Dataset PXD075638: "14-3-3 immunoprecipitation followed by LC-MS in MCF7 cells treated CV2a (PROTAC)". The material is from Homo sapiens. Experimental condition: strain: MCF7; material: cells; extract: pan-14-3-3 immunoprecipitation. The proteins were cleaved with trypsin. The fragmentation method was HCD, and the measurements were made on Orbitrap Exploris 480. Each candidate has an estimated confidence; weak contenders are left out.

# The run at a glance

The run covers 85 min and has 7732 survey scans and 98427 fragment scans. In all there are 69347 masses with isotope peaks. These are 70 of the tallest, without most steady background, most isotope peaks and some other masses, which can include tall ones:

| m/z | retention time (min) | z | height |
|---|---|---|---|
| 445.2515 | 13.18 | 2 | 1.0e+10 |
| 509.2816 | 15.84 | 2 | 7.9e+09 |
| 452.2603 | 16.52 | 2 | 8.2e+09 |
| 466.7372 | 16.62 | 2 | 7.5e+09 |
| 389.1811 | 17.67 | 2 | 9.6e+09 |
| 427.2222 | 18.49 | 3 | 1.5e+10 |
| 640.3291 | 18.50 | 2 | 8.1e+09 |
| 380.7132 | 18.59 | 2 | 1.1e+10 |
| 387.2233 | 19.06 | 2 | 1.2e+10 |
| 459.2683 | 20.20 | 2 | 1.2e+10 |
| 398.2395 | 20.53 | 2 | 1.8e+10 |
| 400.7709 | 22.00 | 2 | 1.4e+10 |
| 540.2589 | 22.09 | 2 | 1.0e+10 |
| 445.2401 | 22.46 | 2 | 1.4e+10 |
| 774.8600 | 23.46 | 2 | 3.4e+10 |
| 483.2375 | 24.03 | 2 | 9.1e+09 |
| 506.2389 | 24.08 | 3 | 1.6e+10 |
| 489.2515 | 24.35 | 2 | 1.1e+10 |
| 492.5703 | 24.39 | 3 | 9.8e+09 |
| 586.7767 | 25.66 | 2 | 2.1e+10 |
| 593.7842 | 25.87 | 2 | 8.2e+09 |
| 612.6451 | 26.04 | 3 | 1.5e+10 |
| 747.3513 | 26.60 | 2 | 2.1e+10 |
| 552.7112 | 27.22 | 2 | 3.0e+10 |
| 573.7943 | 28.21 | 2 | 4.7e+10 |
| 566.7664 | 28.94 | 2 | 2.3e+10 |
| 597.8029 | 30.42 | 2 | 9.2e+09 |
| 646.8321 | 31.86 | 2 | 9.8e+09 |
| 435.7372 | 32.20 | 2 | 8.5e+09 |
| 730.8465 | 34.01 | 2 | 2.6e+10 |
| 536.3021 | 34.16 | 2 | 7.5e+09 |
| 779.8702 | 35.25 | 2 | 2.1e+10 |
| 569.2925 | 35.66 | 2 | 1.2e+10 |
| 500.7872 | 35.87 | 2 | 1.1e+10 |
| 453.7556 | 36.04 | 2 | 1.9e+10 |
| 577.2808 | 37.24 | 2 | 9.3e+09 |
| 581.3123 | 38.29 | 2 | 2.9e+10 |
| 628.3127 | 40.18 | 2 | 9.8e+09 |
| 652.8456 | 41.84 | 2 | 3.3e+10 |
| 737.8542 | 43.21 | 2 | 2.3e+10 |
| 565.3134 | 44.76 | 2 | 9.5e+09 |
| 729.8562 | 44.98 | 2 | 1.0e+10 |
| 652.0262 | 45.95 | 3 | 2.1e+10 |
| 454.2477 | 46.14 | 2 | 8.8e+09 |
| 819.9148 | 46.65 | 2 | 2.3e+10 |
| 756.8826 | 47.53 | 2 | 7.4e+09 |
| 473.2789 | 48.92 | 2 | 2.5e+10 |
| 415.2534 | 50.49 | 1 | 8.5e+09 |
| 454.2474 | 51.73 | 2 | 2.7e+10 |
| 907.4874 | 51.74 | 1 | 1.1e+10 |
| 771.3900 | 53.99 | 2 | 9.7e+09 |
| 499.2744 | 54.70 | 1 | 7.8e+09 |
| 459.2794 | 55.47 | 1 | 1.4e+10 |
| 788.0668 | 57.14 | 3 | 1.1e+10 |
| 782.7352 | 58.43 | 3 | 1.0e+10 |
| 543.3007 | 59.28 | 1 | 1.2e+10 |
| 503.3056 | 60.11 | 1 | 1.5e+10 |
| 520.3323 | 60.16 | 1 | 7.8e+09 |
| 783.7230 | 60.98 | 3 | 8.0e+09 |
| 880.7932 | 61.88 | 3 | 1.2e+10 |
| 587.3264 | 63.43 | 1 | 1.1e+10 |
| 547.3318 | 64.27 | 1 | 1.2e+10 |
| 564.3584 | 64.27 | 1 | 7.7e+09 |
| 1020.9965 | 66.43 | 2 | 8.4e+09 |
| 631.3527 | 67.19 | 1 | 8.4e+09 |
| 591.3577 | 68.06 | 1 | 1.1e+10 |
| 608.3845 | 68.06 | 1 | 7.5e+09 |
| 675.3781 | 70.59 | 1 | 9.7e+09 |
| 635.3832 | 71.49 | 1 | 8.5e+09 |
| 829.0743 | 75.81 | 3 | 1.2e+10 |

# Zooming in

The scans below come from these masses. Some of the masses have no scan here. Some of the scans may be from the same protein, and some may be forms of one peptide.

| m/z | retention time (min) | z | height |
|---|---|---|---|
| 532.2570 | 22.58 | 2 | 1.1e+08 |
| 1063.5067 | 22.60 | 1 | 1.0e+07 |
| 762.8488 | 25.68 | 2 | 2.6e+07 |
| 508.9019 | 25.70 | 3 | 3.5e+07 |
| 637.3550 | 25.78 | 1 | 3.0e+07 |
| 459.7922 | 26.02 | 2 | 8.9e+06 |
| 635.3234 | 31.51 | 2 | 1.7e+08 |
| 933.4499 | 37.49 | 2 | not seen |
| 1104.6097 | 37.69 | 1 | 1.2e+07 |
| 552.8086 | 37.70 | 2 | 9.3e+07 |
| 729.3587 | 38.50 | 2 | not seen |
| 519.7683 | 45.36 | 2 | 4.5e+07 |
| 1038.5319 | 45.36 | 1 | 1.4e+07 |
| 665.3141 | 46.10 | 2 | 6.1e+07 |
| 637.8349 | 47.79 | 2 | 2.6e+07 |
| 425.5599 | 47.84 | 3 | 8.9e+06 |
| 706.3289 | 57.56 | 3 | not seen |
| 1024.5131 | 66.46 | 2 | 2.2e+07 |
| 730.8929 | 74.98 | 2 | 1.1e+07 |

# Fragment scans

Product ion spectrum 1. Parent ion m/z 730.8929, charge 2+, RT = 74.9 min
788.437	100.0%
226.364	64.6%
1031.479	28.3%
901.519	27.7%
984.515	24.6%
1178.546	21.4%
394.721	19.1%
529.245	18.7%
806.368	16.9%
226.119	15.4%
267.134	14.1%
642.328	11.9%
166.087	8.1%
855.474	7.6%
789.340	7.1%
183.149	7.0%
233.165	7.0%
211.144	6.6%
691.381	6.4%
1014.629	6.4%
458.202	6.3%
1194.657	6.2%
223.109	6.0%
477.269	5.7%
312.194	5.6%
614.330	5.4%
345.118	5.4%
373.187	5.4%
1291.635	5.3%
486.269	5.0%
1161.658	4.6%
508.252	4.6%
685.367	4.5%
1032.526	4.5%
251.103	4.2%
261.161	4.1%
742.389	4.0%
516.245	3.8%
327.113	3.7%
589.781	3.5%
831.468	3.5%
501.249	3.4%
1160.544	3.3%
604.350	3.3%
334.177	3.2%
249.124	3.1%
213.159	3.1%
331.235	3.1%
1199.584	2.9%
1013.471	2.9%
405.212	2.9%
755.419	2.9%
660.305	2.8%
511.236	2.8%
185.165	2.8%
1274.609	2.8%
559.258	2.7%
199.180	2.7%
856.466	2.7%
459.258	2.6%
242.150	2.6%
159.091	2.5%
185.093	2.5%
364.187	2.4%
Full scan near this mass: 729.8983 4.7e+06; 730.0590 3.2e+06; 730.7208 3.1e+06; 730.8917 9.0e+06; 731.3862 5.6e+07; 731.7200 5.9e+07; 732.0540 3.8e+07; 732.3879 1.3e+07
Matched peaks: 166.09 y1 +F | 267.13 y2 +T | 251.10 b2 +SY | 364.19 b3 +L | 477.27 b4 +I | 614.33 b5 +H | 685.37 b6 +A | 742.39 b7 +G | 855.47 b8 +L | 984.52 b9 +E | 1194.66 b11 +PL | 249.12 y2-H2O | 459.26 b4-H2O | 223.11 a2
Possible peptides:
1. SYLIHAGLEPLTF 0.99
Protein: Supervillin (SVIL, O95425)

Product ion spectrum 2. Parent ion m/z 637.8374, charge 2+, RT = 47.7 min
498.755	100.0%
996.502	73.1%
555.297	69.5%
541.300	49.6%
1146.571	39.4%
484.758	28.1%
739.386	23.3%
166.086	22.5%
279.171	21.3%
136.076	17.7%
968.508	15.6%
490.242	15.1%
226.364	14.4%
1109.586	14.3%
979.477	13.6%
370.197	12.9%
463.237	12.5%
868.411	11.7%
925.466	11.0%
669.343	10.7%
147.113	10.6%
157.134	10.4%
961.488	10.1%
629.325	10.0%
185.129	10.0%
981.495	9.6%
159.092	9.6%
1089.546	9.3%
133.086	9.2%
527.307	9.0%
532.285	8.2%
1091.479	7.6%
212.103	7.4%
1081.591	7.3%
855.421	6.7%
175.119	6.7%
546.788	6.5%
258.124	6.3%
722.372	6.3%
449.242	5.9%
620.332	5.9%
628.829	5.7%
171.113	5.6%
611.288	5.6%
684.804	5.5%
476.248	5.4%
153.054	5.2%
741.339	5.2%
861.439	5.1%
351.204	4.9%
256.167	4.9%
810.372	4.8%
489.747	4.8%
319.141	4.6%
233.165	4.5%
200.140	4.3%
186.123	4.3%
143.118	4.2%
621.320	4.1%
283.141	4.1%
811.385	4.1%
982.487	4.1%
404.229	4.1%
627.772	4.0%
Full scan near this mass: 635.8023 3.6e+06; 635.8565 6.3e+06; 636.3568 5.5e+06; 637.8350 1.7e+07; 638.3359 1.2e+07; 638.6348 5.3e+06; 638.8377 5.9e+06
Matched peaks: 166.09 y1 +F | 279.17 y2 +I | 961.49 y8 | 1089.55 y9 +Q | 1146.57 y10 +G | 186.12 b2 +KG | 527.31 b5 +QGR | 739.39 b7 +PD | 370.20 b7^2 | 925.47 b8 +W | 463.24 b8^2 | 996.50 b9 +A | 498.76 b9^2 | 1109.59 b10 +I | 555.30 b10^2 | 979.48 b9-NH3 | 489.75 b9-H2O^2 | 490.24 b9-NH3^2 | 546.79 b10-NH3^2 | 968.51 a9 | 1081.59 a10 | 628.83 p-H2O^2 | 629.33 p-NH3^2 | 157.13 int. AI-CO | 185.13 int. AI | 258.12 int. WA | 159.09 imm. W
Possible peptides:
1. KGQGRPDWAIF 0.99
Protein: Supervillin (SVIL, O95425)

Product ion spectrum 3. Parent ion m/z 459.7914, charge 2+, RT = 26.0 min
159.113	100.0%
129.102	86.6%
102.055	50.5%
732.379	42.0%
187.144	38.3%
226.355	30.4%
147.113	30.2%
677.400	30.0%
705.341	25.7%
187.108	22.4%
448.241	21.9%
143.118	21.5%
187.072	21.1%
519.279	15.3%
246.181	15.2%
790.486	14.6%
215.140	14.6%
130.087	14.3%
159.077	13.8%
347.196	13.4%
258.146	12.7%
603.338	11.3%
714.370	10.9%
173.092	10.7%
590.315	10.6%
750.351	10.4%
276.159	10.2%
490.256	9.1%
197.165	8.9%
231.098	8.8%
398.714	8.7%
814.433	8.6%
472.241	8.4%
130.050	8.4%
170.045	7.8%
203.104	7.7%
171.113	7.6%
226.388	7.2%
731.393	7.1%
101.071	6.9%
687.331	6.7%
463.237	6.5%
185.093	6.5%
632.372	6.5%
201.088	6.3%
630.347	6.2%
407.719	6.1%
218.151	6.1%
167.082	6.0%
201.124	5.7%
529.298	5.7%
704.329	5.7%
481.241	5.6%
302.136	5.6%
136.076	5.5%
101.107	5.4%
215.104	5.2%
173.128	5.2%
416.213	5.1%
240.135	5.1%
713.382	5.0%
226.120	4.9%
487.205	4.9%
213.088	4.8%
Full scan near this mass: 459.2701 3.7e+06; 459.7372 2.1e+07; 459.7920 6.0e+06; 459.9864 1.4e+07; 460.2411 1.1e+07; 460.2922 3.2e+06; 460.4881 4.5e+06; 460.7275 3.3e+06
Matched peaks: 147.11 y1 +K | 218.15 y2 +A | 677.40 y6 | 790.49 y7 +I | 129.10 y1-H2O | 130.09 y1-NH3 | 201.12 y2-NH3 | 101.11 a1 | 101.07 imm. Q
Possible peptides:
1. KIAFQLAK 0.90
Protein: Supervillin (SVIL, O95425)
Probably mixed in: TLKGETTTEAVDAATAEK, 4+, precursor 459.74. Ions: 215.14 b2 | 448.24 y4 | 519.28 y5 | 529.30 b5 | 590.32 y6 | 630.35 b6 | 705.34 y7 | 731.39 b7

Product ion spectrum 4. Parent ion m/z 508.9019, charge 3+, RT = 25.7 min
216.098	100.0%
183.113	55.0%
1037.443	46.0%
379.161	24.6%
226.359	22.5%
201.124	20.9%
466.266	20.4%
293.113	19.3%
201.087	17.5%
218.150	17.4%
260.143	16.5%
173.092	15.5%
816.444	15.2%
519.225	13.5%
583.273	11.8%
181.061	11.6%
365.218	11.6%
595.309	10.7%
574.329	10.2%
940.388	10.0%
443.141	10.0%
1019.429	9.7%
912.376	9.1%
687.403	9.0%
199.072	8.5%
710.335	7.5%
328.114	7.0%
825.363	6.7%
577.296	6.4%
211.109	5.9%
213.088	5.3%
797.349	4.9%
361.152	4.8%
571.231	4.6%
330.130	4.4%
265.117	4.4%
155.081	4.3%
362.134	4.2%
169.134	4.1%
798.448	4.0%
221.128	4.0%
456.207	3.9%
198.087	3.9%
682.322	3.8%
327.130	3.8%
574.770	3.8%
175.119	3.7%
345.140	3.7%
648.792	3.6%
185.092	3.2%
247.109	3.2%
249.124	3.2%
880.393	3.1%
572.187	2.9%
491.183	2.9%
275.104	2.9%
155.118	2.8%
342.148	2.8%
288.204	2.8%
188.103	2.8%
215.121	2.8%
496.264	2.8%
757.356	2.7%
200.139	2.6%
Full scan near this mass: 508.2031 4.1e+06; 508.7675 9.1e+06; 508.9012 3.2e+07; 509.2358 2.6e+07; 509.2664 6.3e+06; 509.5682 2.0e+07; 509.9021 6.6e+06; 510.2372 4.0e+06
Matched peaks: 218.15 y2 +AK | 365.22 y3 +F | 183.11 y3^2 | 466.27 y4 +T | 595.31 y5 +E | 710.34 y6 +D | 825.36 y7 +D | 940.39 y8 +D | 1037.44 y9 +P | 519.23 y9^2 | 583.27 y10^2 +K | 648.79 y11^2 +M | 200.14 y2-H2O | 577.30 y5-H2O | 1019.43 y9-H2O | 211.11 b2-H2O | 342.15 b3-H2O | 682.32 b6-H2O | 797.35 b7-H2O | 912.38 b8-H2O | 201.12 a2 | 185.09 int. PD-CO | 213.09 int. PD | 221.13 int. TF-CO | 249.12 int. TF | 260.14 int. MK | 328.11 int. PDD | 443.14 int. PDDD | 456.21 int. KPDD | 572.19 int. PDDDE
Possible peptides:
1. EVMKPDDDETFAK 0.99
Protein: Supervillin (SVIL, O95425)

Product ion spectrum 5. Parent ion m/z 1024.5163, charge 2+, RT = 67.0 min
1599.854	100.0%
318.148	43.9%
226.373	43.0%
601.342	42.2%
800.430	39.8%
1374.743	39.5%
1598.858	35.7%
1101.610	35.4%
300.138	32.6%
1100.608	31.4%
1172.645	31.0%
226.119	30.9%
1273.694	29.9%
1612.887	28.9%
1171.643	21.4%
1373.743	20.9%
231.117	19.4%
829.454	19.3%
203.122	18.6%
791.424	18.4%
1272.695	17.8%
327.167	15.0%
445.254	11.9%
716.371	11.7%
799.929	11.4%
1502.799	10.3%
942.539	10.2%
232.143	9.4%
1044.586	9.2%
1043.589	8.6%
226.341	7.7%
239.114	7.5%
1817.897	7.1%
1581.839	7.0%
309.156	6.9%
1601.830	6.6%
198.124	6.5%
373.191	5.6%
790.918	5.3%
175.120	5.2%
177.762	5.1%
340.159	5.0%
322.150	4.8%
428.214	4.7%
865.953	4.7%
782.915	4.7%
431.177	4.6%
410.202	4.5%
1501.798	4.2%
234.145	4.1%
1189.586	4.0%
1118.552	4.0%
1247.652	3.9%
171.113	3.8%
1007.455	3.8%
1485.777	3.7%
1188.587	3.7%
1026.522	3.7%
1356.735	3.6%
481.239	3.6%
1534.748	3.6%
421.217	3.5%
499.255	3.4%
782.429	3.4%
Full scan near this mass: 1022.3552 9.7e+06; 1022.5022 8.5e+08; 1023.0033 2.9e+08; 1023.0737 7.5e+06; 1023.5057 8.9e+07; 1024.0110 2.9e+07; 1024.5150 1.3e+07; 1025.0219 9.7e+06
Matched peaks: 175.12 y1 +R | 232.14 y2 +G | 445.25 y4 +NV | 601.34 y6 +GV | 716.37 y7 +D | 829.45 y8 +L | 942.54 y9 +I | 1043.59 y10 +T | 1100.61 y11 +G | 1171.64 y12 +A | 1272.70 y13 +T | 1373.74 y14 +T | 1501.80 y15 +Q | 1598.86 y16 +P | 799.93 y16^2 | 231.12 b2 +MV | 318.15 b3 +S | 1581.84 y16-NH3 | 790.92 y16-H2O^2 | 791.42 y16-NH3^2 | 300.14 b3-H2O | 431.18 b4-H2O | 203.12 a2 | 198.12 int. PQ-CO | 226.12 int. PQ | 309.16 int. PQT-H2O | 327.17 int. PQT | 428.21 int. PQTT | 499.26 int. PQTTA | 800.43 y16^2 iso1 | 1044.59 y10 iso1 | 1101.61 y11 iso1 | 1172.65 y12 iso1 | 1273.69 y13 iso1 | 1374.74 y14 iso1 | 1502.80 y15 iso1 | 1599.85 y16 iso1
Possible peptides:
1. MVSMPQTTAGTILDGVNVGR as its M+1 isotope 0.60
2. MVSMPQ[+0.9840]TTAGTILDGVNVGR 0.30
The 1 Da shift has two readings: isotope or deamidation.
Protein: Supervillin (SVIL, O95425)

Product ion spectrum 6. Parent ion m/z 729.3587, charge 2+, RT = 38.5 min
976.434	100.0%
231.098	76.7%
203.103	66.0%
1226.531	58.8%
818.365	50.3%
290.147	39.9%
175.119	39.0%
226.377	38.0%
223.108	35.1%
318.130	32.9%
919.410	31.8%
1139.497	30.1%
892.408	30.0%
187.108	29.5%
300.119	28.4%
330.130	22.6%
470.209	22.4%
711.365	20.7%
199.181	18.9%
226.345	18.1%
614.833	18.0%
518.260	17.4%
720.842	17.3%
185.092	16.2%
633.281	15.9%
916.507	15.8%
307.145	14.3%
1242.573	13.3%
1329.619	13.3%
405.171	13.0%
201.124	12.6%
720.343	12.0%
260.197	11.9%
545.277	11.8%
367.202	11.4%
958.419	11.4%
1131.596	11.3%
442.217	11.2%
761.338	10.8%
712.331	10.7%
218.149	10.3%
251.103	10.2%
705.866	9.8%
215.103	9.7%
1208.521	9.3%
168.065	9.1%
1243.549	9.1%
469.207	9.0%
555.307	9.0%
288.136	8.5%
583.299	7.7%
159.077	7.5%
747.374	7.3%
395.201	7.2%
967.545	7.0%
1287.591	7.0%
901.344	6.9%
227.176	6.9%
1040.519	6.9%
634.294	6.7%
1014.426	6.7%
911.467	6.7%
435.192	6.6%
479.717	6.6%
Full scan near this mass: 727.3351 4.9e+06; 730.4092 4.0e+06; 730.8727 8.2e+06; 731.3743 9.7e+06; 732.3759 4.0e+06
Matched peaks: 307.15 y2 +C[+57.0215]K | 470.21 y3 +Y | 911.47 y7 | 1040.52 y8 +E | 1329.62 y11 +SAM | 747.37 b7 | 720.84 p-NH3^2
Possible peptides:
1. KSAMETVLQYC[+57.0215]K 0.90
Protein: Supervillin (SVIL, O95425)

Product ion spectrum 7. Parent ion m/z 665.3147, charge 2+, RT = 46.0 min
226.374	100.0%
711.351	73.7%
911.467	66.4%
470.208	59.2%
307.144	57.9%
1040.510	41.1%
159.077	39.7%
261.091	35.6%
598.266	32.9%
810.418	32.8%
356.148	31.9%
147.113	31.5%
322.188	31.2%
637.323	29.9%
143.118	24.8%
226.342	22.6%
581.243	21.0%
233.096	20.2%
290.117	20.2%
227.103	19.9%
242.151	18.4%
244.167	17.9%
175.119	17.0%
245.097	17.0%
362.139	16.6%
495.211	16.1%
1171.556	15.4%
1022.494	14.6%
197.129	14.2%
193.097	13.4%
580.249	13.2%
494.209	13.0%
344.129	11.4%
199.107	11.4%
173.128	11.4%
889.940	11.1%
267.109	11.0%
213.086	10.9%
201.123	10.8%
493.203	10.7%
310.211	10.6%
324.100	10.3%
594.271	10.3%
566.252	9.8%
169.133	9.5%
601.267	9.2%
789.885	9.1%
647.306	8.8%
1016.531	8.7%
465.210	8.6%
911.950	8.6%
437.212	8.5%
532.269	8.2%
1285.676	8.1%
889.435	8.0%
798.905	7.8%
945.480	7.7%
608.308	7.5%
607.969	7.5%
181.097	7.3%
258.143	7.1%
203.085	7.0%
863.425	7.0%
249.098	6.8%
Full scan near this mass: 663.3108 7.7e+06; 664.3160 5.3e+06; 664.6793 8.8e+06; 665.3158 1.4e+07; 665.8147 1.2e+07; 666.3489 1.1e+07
Relative to scan 6, this peptide measures about 128.09 Da lighter. The peaks in common include that scan's y2, y3, y7 and y8.
Matched peaks: 147.11 y1 +K | 307.14 y2 +C[+57.0215] | 470.21 y3 +Y | 598.27 y4 +Q | 711.35 y5 +L | 810.42 y6 +V | 911.47 y7 +T | 1040.51 y8 +E | 1171.56 y9 +M | 159.08 b2 +SA | 290.12 b3 +M | 581.24 y4-NH3 | 1022.49 y8-H2O | 601.27 b6-H2O | 173.13 int. TV-CO | 201.12 int. TV | 203.09 int. AM | 233.10 int. ME-CO | 242.15 int. LQ | 261.09 int. ME | 324.10 int. YC[+57.0215] | 344.13 int. MET-H2O | 362.14 int. MET
Possible peptides:
1. SAMETVLQYC[+57.0215]K 0.99
Protein: Supervillin (SVIL, O95425)

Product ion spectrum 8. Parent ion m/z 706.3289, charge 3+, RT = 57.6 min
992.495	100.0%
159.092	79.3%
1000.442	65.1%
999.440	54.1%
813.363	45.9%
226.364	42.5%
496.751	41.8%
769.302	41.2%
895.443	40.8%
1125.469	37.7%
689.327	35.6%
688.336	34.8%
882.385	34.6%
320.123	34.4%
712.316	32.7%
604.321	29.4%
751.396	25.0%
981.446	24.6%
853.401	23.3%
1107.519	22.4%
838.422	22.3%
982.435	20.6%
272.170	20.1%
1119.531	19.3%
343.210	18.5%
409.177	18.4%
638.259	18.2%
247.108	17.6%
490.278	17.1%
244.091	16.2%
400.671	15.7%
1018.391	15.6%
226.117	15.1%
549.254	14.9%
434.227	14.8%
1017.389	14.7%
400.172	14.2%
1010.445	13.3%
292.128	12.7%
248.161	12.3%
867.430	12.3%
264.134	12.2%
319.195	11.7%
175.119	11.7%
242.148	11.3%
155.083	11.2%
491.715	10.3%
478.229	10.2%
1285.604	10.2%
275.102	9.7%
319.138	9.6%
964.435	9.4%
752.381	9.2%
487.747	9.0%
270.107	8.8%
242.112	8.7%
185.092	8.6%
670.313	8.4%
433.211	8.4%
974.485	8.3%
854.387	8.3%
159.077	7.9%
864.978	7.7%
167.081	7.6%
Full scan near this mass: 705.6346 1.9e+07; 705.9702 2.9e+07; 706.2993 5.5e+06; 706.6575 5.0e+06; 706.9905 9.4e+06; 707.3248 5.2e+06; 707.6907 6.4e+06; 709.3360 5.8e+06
Matched peaks: 175.12 y1 +R | 272.17 y2 +P | 343.21 y3 +A | 490.28 y4 +F | 604.32 y5 +N | 751.40 y6 +F | 838.42 y7 +S | 895.44 y8 +G | 992.50 y9 +P | 496.75 y9^2 | 1107.52 y10 +D | 478.23 b4 | 638.26 b5 +C[+57.0215] | 769.30 b6 +M | 882.39 b7 +L | 1010.45 b8 +Q | 1125.47 b9 +D | 974.49 y9-H2O | 487.75 y9-H2O^2 | 854.39 a7 | 242.11 int. PGS | 270.11 int. DPG | 292.13 int. GSF
Possible peptides:
1. KAYDC[+57.0215]MLQDPGSFNFAPR 0.90
Protein: Supervillin (SVIL, O95425)

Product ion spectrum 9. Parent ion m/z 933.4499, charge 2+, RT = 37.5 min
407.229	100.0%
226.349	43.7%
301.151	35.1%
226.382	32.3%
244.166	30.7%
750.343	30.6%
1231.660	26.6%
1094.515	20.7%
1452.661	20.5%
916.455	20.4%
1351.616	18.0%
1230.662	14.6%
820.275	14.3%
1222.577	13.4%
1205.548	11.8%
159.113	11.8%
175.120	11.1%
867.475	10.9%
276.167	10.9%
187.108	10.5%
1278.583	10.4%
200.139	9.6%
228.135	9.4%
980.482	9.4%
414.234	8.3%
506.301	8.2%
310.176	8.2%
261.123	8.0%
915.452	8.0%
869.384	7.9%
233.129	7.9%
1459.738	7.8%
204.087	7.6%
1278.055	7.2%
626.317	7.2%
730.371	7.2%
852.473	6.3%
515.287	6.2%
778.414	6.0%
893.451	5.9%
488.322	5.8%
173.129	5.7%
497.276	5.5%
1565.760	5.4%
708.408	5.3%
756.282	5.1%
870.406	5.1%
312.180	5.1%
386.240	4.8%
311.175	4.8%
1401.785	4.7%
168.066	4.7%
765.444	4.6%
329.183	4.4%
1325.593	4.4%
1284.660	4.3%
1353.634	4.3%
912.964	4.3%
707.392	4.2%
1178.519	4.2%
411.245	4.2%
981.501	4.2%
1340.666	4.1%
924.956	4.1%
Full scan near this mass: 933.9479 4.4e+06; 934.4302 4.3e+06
Matched peaks: 310.18 y2 +YK | 407.23 y3 +P | 506.30 y4 +V | 778.41 y7 +NSA | 893.45 y8 +N[+0.9840] | 980.48 y9 +S | 1094.52 y10 +N | 1222.58 y11 +Q | 1351.62 y12 +E | 1452.66 y13 +T | 1565.76 y14 +L | 187.11 b2 +SV | 301.15 b3 +N | 414.23 b4 +L | 515.29 b5 +T | 1205.55 y11-NH3 | 497.28 b5-H2O | 626.32 b6-H2O | 159.11 a2 | 386.24 a4 | 200.14 int. NL-CO | 228.14 int. NL | 233.13 int. PY-CO | 261.12 int. PY | 329.18 int. NLT
Possible peptides:
1. SVNLTEQNSN[+0.9840]NSAVPYK 0.90
Protein: Supervillin (SVIL, O95425)

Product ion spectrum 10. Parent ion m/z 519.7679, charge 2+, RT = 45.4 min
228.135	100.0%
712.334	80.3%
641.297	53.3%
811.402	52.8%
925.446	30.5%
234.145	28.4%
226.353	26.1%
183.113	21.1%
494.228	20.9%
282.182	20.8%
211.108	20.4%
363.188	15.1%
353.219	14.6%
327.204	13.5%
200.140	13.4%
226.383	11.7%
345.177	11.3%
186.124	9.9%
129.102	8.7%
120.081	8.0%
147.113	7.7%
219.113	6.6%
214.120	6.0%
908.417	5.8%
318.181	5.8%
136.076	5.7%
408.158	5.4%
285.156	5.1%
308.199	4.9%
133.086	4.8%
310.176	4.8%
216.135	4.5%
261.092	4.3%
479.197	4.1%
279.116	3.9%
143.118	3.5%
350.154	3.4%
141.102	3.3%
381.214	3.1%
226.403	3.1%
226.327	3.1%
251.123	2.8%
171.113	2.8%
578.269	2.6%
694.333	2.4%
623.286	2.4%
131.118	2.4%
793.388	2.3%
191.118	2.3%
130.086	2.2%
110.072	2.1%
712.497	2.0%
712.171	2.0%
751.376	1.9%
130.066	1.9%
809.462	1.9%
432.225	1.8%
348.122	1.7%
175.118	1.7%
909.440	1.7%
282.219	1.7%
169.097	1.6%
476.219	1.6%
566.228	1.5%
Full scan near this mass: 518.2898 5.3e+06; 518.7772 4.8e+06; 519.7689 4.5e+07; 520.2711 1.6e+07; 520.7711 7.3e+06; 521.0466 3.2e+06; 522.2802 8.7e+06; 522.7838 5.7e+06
Matched peaks: 147.11 y1 +K | 234.15 y2 +S | 363.19 y3 +E | 494.23 y4 +M | 641.30 y5 +F | 712.33 y6 +A | 811.40 y7 +V | 925.45 y8 +N | 228.14 b2 +LN | 327.20 b3 +V | 129.10 y1-H2O | 130.09 y1-NH3 | 216.14 y2-H2O | 345.18 y3-H2O | 476.22 y4-H2O | 623.29 y5-H2O | 793.39 y7-H2O | 908.42 y8-NH3 | 211.11 b2-NH3 | 310.18 b3-NH3 | 381.21 b4-NH3 | 200.14 a2 | 143.12 int. VA-CO | 171.11 int. VA | 186.12 int. NV-CO | 191.12 int. AF-CO | 214.12 int. NV | 219.11 int. AF | 251.12 int. FM-CO | 261.09 int. ME | 279.12 int. FM | 285.16 int. NVA | 318.18 int. VAF | 348.12 int. MES | 350.15 int. AFM | 408.16 int. FME | 432.23 int. NVAF | 479.20 int. AFME | 120.08 imm. F
Possible peptides:
1. LNVAFMESK 0.99
Protein: Supervillin (SVIL, O95425)

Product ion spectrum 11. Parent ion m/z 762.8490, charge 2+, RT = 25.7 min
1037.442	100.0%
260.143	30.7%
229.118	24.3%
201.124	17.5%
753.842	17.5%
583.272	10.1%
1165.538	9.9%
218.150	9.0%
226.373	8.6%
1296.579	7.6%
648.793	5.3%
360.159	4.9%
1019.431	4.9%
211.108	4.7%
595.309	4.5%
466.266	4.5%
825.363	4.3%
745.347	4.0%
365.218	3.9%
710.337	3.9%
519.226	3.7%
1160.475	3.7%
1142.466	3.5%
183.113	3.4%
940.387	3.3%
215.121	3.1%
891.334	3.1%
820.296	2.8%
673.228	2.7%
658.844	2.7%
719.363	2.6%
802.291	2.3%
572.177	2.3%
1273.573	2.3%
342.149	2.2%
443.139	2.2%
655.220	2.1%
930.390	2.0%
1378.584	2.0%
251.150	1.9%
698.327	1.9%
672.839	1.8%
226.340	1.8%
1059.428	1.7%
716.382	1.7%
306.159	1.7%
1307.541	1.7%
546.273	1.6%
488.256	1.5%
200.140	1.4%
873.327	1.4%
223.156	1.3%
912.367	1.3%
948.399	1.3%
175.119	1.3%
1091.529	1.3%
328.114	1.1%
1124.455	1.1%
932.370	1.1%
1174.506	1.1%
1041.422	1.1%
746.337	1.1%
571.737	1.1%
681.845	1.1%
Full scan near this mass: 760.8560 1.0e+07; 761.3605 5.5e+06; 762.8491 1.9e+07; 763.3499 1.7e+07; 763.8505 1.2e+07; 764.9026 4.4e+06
Same neutral mass as scan 4, at another charge and at about the same time. Recurring here: scan 4's y5, y6, y7, y8, y9, y9^2, y10^2 and y11^2.
Matched peaks: 218.15 y2 +AK | 365.22 y3 +F | 466.27 y4 +T | 595.31 y5 +E | 710.34 y6 +D | 825.36 y7 +D | 940.39 y8 +D | 1037.44 y9 +P | 519.23 y9^2 | 1165.54 y10 +K | 583.27 y10^2 | 1296.58 y11 +M | 648.79 y11^2 | 698.33 y12^2 +V | 229.12 b2 +EV | 360.16 b3 +M | 488.26 b4 +K | 930.39 b8 | 1059.43 b9 +E | 1160.48 b10 +T | 1307.54 b11 +F | 1378.58 b12 +A | 200.14 y2-H2O | 1019.43 y9-H2O | 211.11 b2-H2O | 342.15 b3-H2O | 1041.42 b9-H2O | 1142.47 b10-H2O | 571.74 b10-H2O^2 | 201.12 a2 | 753.84 p-H2O^2 | 260.14 int. MK | 328.11 int. PDD | 443.14 int. PDDD | 673.23 int. PDDDET
Possible peptides:
1. EVMKPDDDETFAK 0.99
Protein: Supervillin (SVIL, O95425)

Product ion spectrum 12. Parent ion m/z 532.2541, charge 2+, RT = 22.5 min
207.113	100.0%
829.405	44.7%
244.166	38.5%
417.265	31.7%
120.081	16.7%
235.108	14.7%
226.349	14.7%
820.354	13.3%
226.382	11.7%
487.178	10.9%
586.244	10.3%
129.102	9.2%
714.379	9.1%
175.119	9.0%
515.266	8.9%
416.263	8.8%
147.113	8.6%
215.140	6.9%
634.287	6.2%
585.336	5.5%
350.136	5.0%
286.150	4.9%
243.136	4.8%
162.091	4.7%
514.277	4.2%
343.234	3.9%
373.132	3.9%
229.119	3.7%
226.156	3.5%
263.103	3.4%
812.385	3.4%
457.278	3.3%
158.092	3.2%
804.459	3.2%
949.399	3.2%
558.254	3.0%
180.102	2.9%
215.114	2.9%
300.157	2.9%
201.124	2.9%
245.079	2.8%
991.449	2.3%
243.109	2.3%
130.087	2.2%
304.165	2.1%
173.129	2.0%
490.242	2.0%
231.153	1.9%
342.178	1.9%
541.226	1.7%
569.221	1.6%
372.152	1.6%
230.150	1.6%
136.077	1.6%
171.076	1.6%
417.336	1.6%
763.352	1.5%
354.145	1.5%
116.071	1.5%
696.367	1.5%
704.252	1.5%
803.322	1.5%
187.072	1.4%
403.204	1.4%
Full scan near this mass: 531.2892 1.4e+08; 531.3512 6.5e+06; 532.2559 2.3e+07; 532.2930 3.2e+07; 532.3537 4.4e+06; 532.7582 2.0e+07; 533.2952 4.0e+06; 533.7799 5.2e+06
Matched peaks: 147.11 y1 +K | 244.17 y2 +P | 343.23 y3 +V | 457.28 y4 +N | 585.34 y5 +Q | 714.38 y6 +E | 829.41 y7 +D | 235.11 b2 +SF | 350.14 b3 +D | 820.35 b7 | 129.10 y1-H2O | 130.09 y1-NH3 | 226.16 y2-H2O | 696.37 y6-H2O | 812.39 y7-NH3 | 704.25 b6-NH3 | 803.32 b7-NH3 | 207.11 a2 | 215.11 int. QN-CO | 243.11 int. QN | 245.08 int. DE | 263.10 int. FD | 342.18 int. QNV | 372.15 int. EQN | 487.18 int. DEQN | 120.08 imm. F
Possible peptides:
1. SFDEQNVPK 0.99
Protein: Supervillin (SVIL, O95425)

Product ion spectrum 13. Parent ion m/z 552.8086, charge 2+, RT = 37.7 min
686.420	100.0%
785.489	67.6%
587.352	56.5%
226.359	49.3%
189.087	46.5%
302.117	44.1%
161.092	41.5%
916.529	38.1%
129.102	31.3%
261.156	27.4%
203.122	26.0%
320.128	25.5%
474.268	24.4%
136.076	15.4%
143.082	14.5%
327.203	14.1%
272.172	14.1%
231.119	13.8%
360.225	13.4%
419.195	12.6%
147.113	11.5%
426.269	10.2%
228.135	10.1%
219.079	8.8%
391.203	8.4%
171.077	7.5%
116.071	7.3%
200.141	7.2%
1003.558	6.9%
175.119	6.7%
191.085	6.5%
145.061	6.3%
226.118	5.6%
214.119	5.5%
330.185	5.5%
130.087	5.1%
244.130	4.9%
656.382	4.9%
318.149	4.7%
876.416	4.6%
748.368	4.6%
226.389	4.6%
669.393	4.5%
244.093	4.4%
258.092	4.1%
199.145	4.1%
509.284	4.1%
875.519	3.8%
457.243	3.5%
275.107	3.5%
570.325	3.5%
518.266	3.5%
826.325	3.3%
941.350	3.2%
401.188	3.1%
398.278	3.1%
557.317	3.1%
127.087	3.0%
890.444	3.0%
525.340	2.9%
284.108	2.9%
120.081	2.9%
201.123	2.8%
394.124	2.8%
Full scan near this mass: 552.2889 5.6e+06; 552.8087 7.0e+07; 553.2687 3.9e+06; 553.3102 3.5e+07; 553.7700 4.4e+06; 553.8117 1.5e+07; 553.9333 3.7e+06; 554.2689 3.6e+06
Matched peaks: 147.11 y1 +K | 261.16 y2 +N | 360.23 y3 +V | 474.27 y4 +N | 587.35 y5 +L | 686.42 y6 +V | 785.49 y7 +V | 916.53 y8 +M | 1003.56 y9 +S | 189.09 b2 +TS | 320.13 b3 +M | 419.20 b4 +V | 518.27 b5 +V | 129.10 y1-H2O | 130.09 y1-NH3 | 244.13 y2-NH3 | 457.24 y4-NH3 | 570.33 y5-NH3 | 669.39 y6-NH3 | 171.08 b2-H2O | 302.12 b3-H2O | 401.19 b4-H2O | 161.09 a2 | 391.20 a4 | 191.09 int. SM-CO | 199.15 int. VV | 200.14 int. LN-CO | 203.12 int. MV-CO | 214.12 int. NV | 219.08 int. SM | 228.14 int. LN | 231.12 int. MV | 318.15 int. SMV | 327.20 int. VLN | 330.19 int. MVV | 426.27 int. VVLN
Possible peptides:
1. TSMVVLNVNK 0.99
Protein: Supervillin (SVIL, O95425)

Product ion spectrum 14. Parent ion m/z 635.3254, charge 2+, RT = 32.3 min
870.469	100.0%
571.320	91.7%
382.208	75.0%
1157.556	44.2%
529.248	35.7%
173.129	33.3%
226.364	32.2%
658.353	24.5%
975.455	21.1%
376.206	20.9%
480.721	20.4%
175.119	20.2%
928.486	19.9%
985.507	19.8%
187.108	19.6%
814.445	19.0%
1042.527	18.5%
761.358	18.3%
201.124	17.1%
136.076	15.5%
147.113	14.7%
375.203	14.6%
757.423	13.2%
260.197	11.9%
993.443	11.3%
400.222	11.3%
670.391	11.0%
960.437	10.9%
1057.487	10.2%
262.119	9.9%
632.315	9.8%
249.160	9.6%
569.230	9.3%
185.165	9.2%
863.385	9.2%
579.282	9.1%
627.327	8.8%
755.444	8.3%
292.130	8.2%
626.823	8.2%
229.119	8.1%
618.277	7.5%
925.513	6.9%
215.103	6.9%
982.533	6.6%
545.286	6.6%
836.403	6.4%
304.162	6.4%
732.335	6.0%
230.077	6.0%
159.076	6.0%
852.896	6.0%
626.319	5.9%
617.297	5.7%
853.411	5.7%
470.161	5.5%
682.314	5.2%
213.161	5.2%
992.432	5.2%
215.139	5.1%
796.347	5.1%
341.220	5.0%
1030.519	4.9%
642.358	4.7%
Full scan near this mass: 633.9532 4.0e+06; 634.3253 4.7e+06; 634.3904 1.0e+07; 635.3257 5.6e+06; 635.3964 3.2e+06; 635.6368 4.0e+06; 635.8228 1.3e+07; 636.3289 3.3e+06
Matched peaks: 175.12 y1 +R | 304.16 y2 +E | 658.35 y6 | 925.51 y9 +PGL | 982.53 y10 +G | 159.08 b2 +SA | 626.32 p-H2O^2 | 626.82 p-H2O^2 iso1 | 627.33 p-H2O^2 iso2
Possible peptides:
1. SAEGPGLPTGVER 0.80
Protein: Supervillin (SVIL, O95425), if the peptide is right

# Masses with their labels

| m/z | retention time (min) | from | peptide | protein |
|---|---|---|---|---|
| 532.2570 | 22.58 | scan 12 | SFDEQNVPK | SVIL |
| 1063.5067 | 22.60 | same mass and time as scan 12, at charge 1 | SFDEQNVPK | SVIL |
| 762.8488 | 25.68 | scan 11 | EVMKPDDDETFAK | SVIL |
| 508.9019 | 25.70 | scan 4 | EVMKPDDDETFAK | SVIL |
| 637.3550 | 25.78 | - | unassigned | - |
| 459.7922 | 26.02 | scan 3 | KIAFQLAK | SVIL |
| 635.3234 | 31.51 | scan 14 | SAEGPGLPTGVER (uncertain) | SVIL, if the peptide is right |
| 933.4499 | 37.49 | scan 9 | SVNLTEQNSN[+0.9840]NSAVPYK | SVIL |
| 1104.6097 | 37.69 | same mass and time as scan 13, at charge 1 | TSMVVLNVNK | SVIL |
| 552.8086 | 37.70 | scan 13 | TSMVVLNVNK | SVIL |
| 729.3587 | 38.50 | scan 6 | KSAMETVLQYC[+57.0215]K | SVIL |
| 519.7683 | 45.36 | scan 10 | LNVAFMESK | SVIL |
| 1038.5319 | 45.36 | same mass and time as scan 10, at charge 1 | LNVAFMESK | SVIL |
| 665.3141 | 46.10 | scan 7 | SAMETVLQYC[+57.0215]K | SVIL |
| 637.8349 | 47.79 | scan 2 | KGQGRPDWAIF | SVIL |
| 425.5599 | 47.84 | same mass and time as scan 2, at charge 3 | KGQGRPDWAIF | SVIL |
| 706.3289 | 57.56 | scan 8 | KAYDC[+57.0215]MLQDPGSFNFAPR | SVIL |
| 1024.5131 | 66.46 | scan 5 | MVSMPQTTAGTILDGVNVGR as its M+1 isotope (uncertain) | SVIL |
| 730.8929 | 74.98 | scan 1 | SYLIHAGLEPLTF | SVIL |

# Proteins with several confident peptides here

- Scans 1, 2, 3, 4, 5, 6, 7, 8, 9, 10, 11, 12 and 13: 12 peptides of Supervillin (SVIL, O95425). These scans cover residues 707-715, 1298-1310, 1383-1391, 1425-1441, 1617-1624, 1653-1663, 1715-1734, 1910-1919, 1985-2002, 2081-2092 and 2103-2115 of its 2214 residues. Scan 14 may belong here too.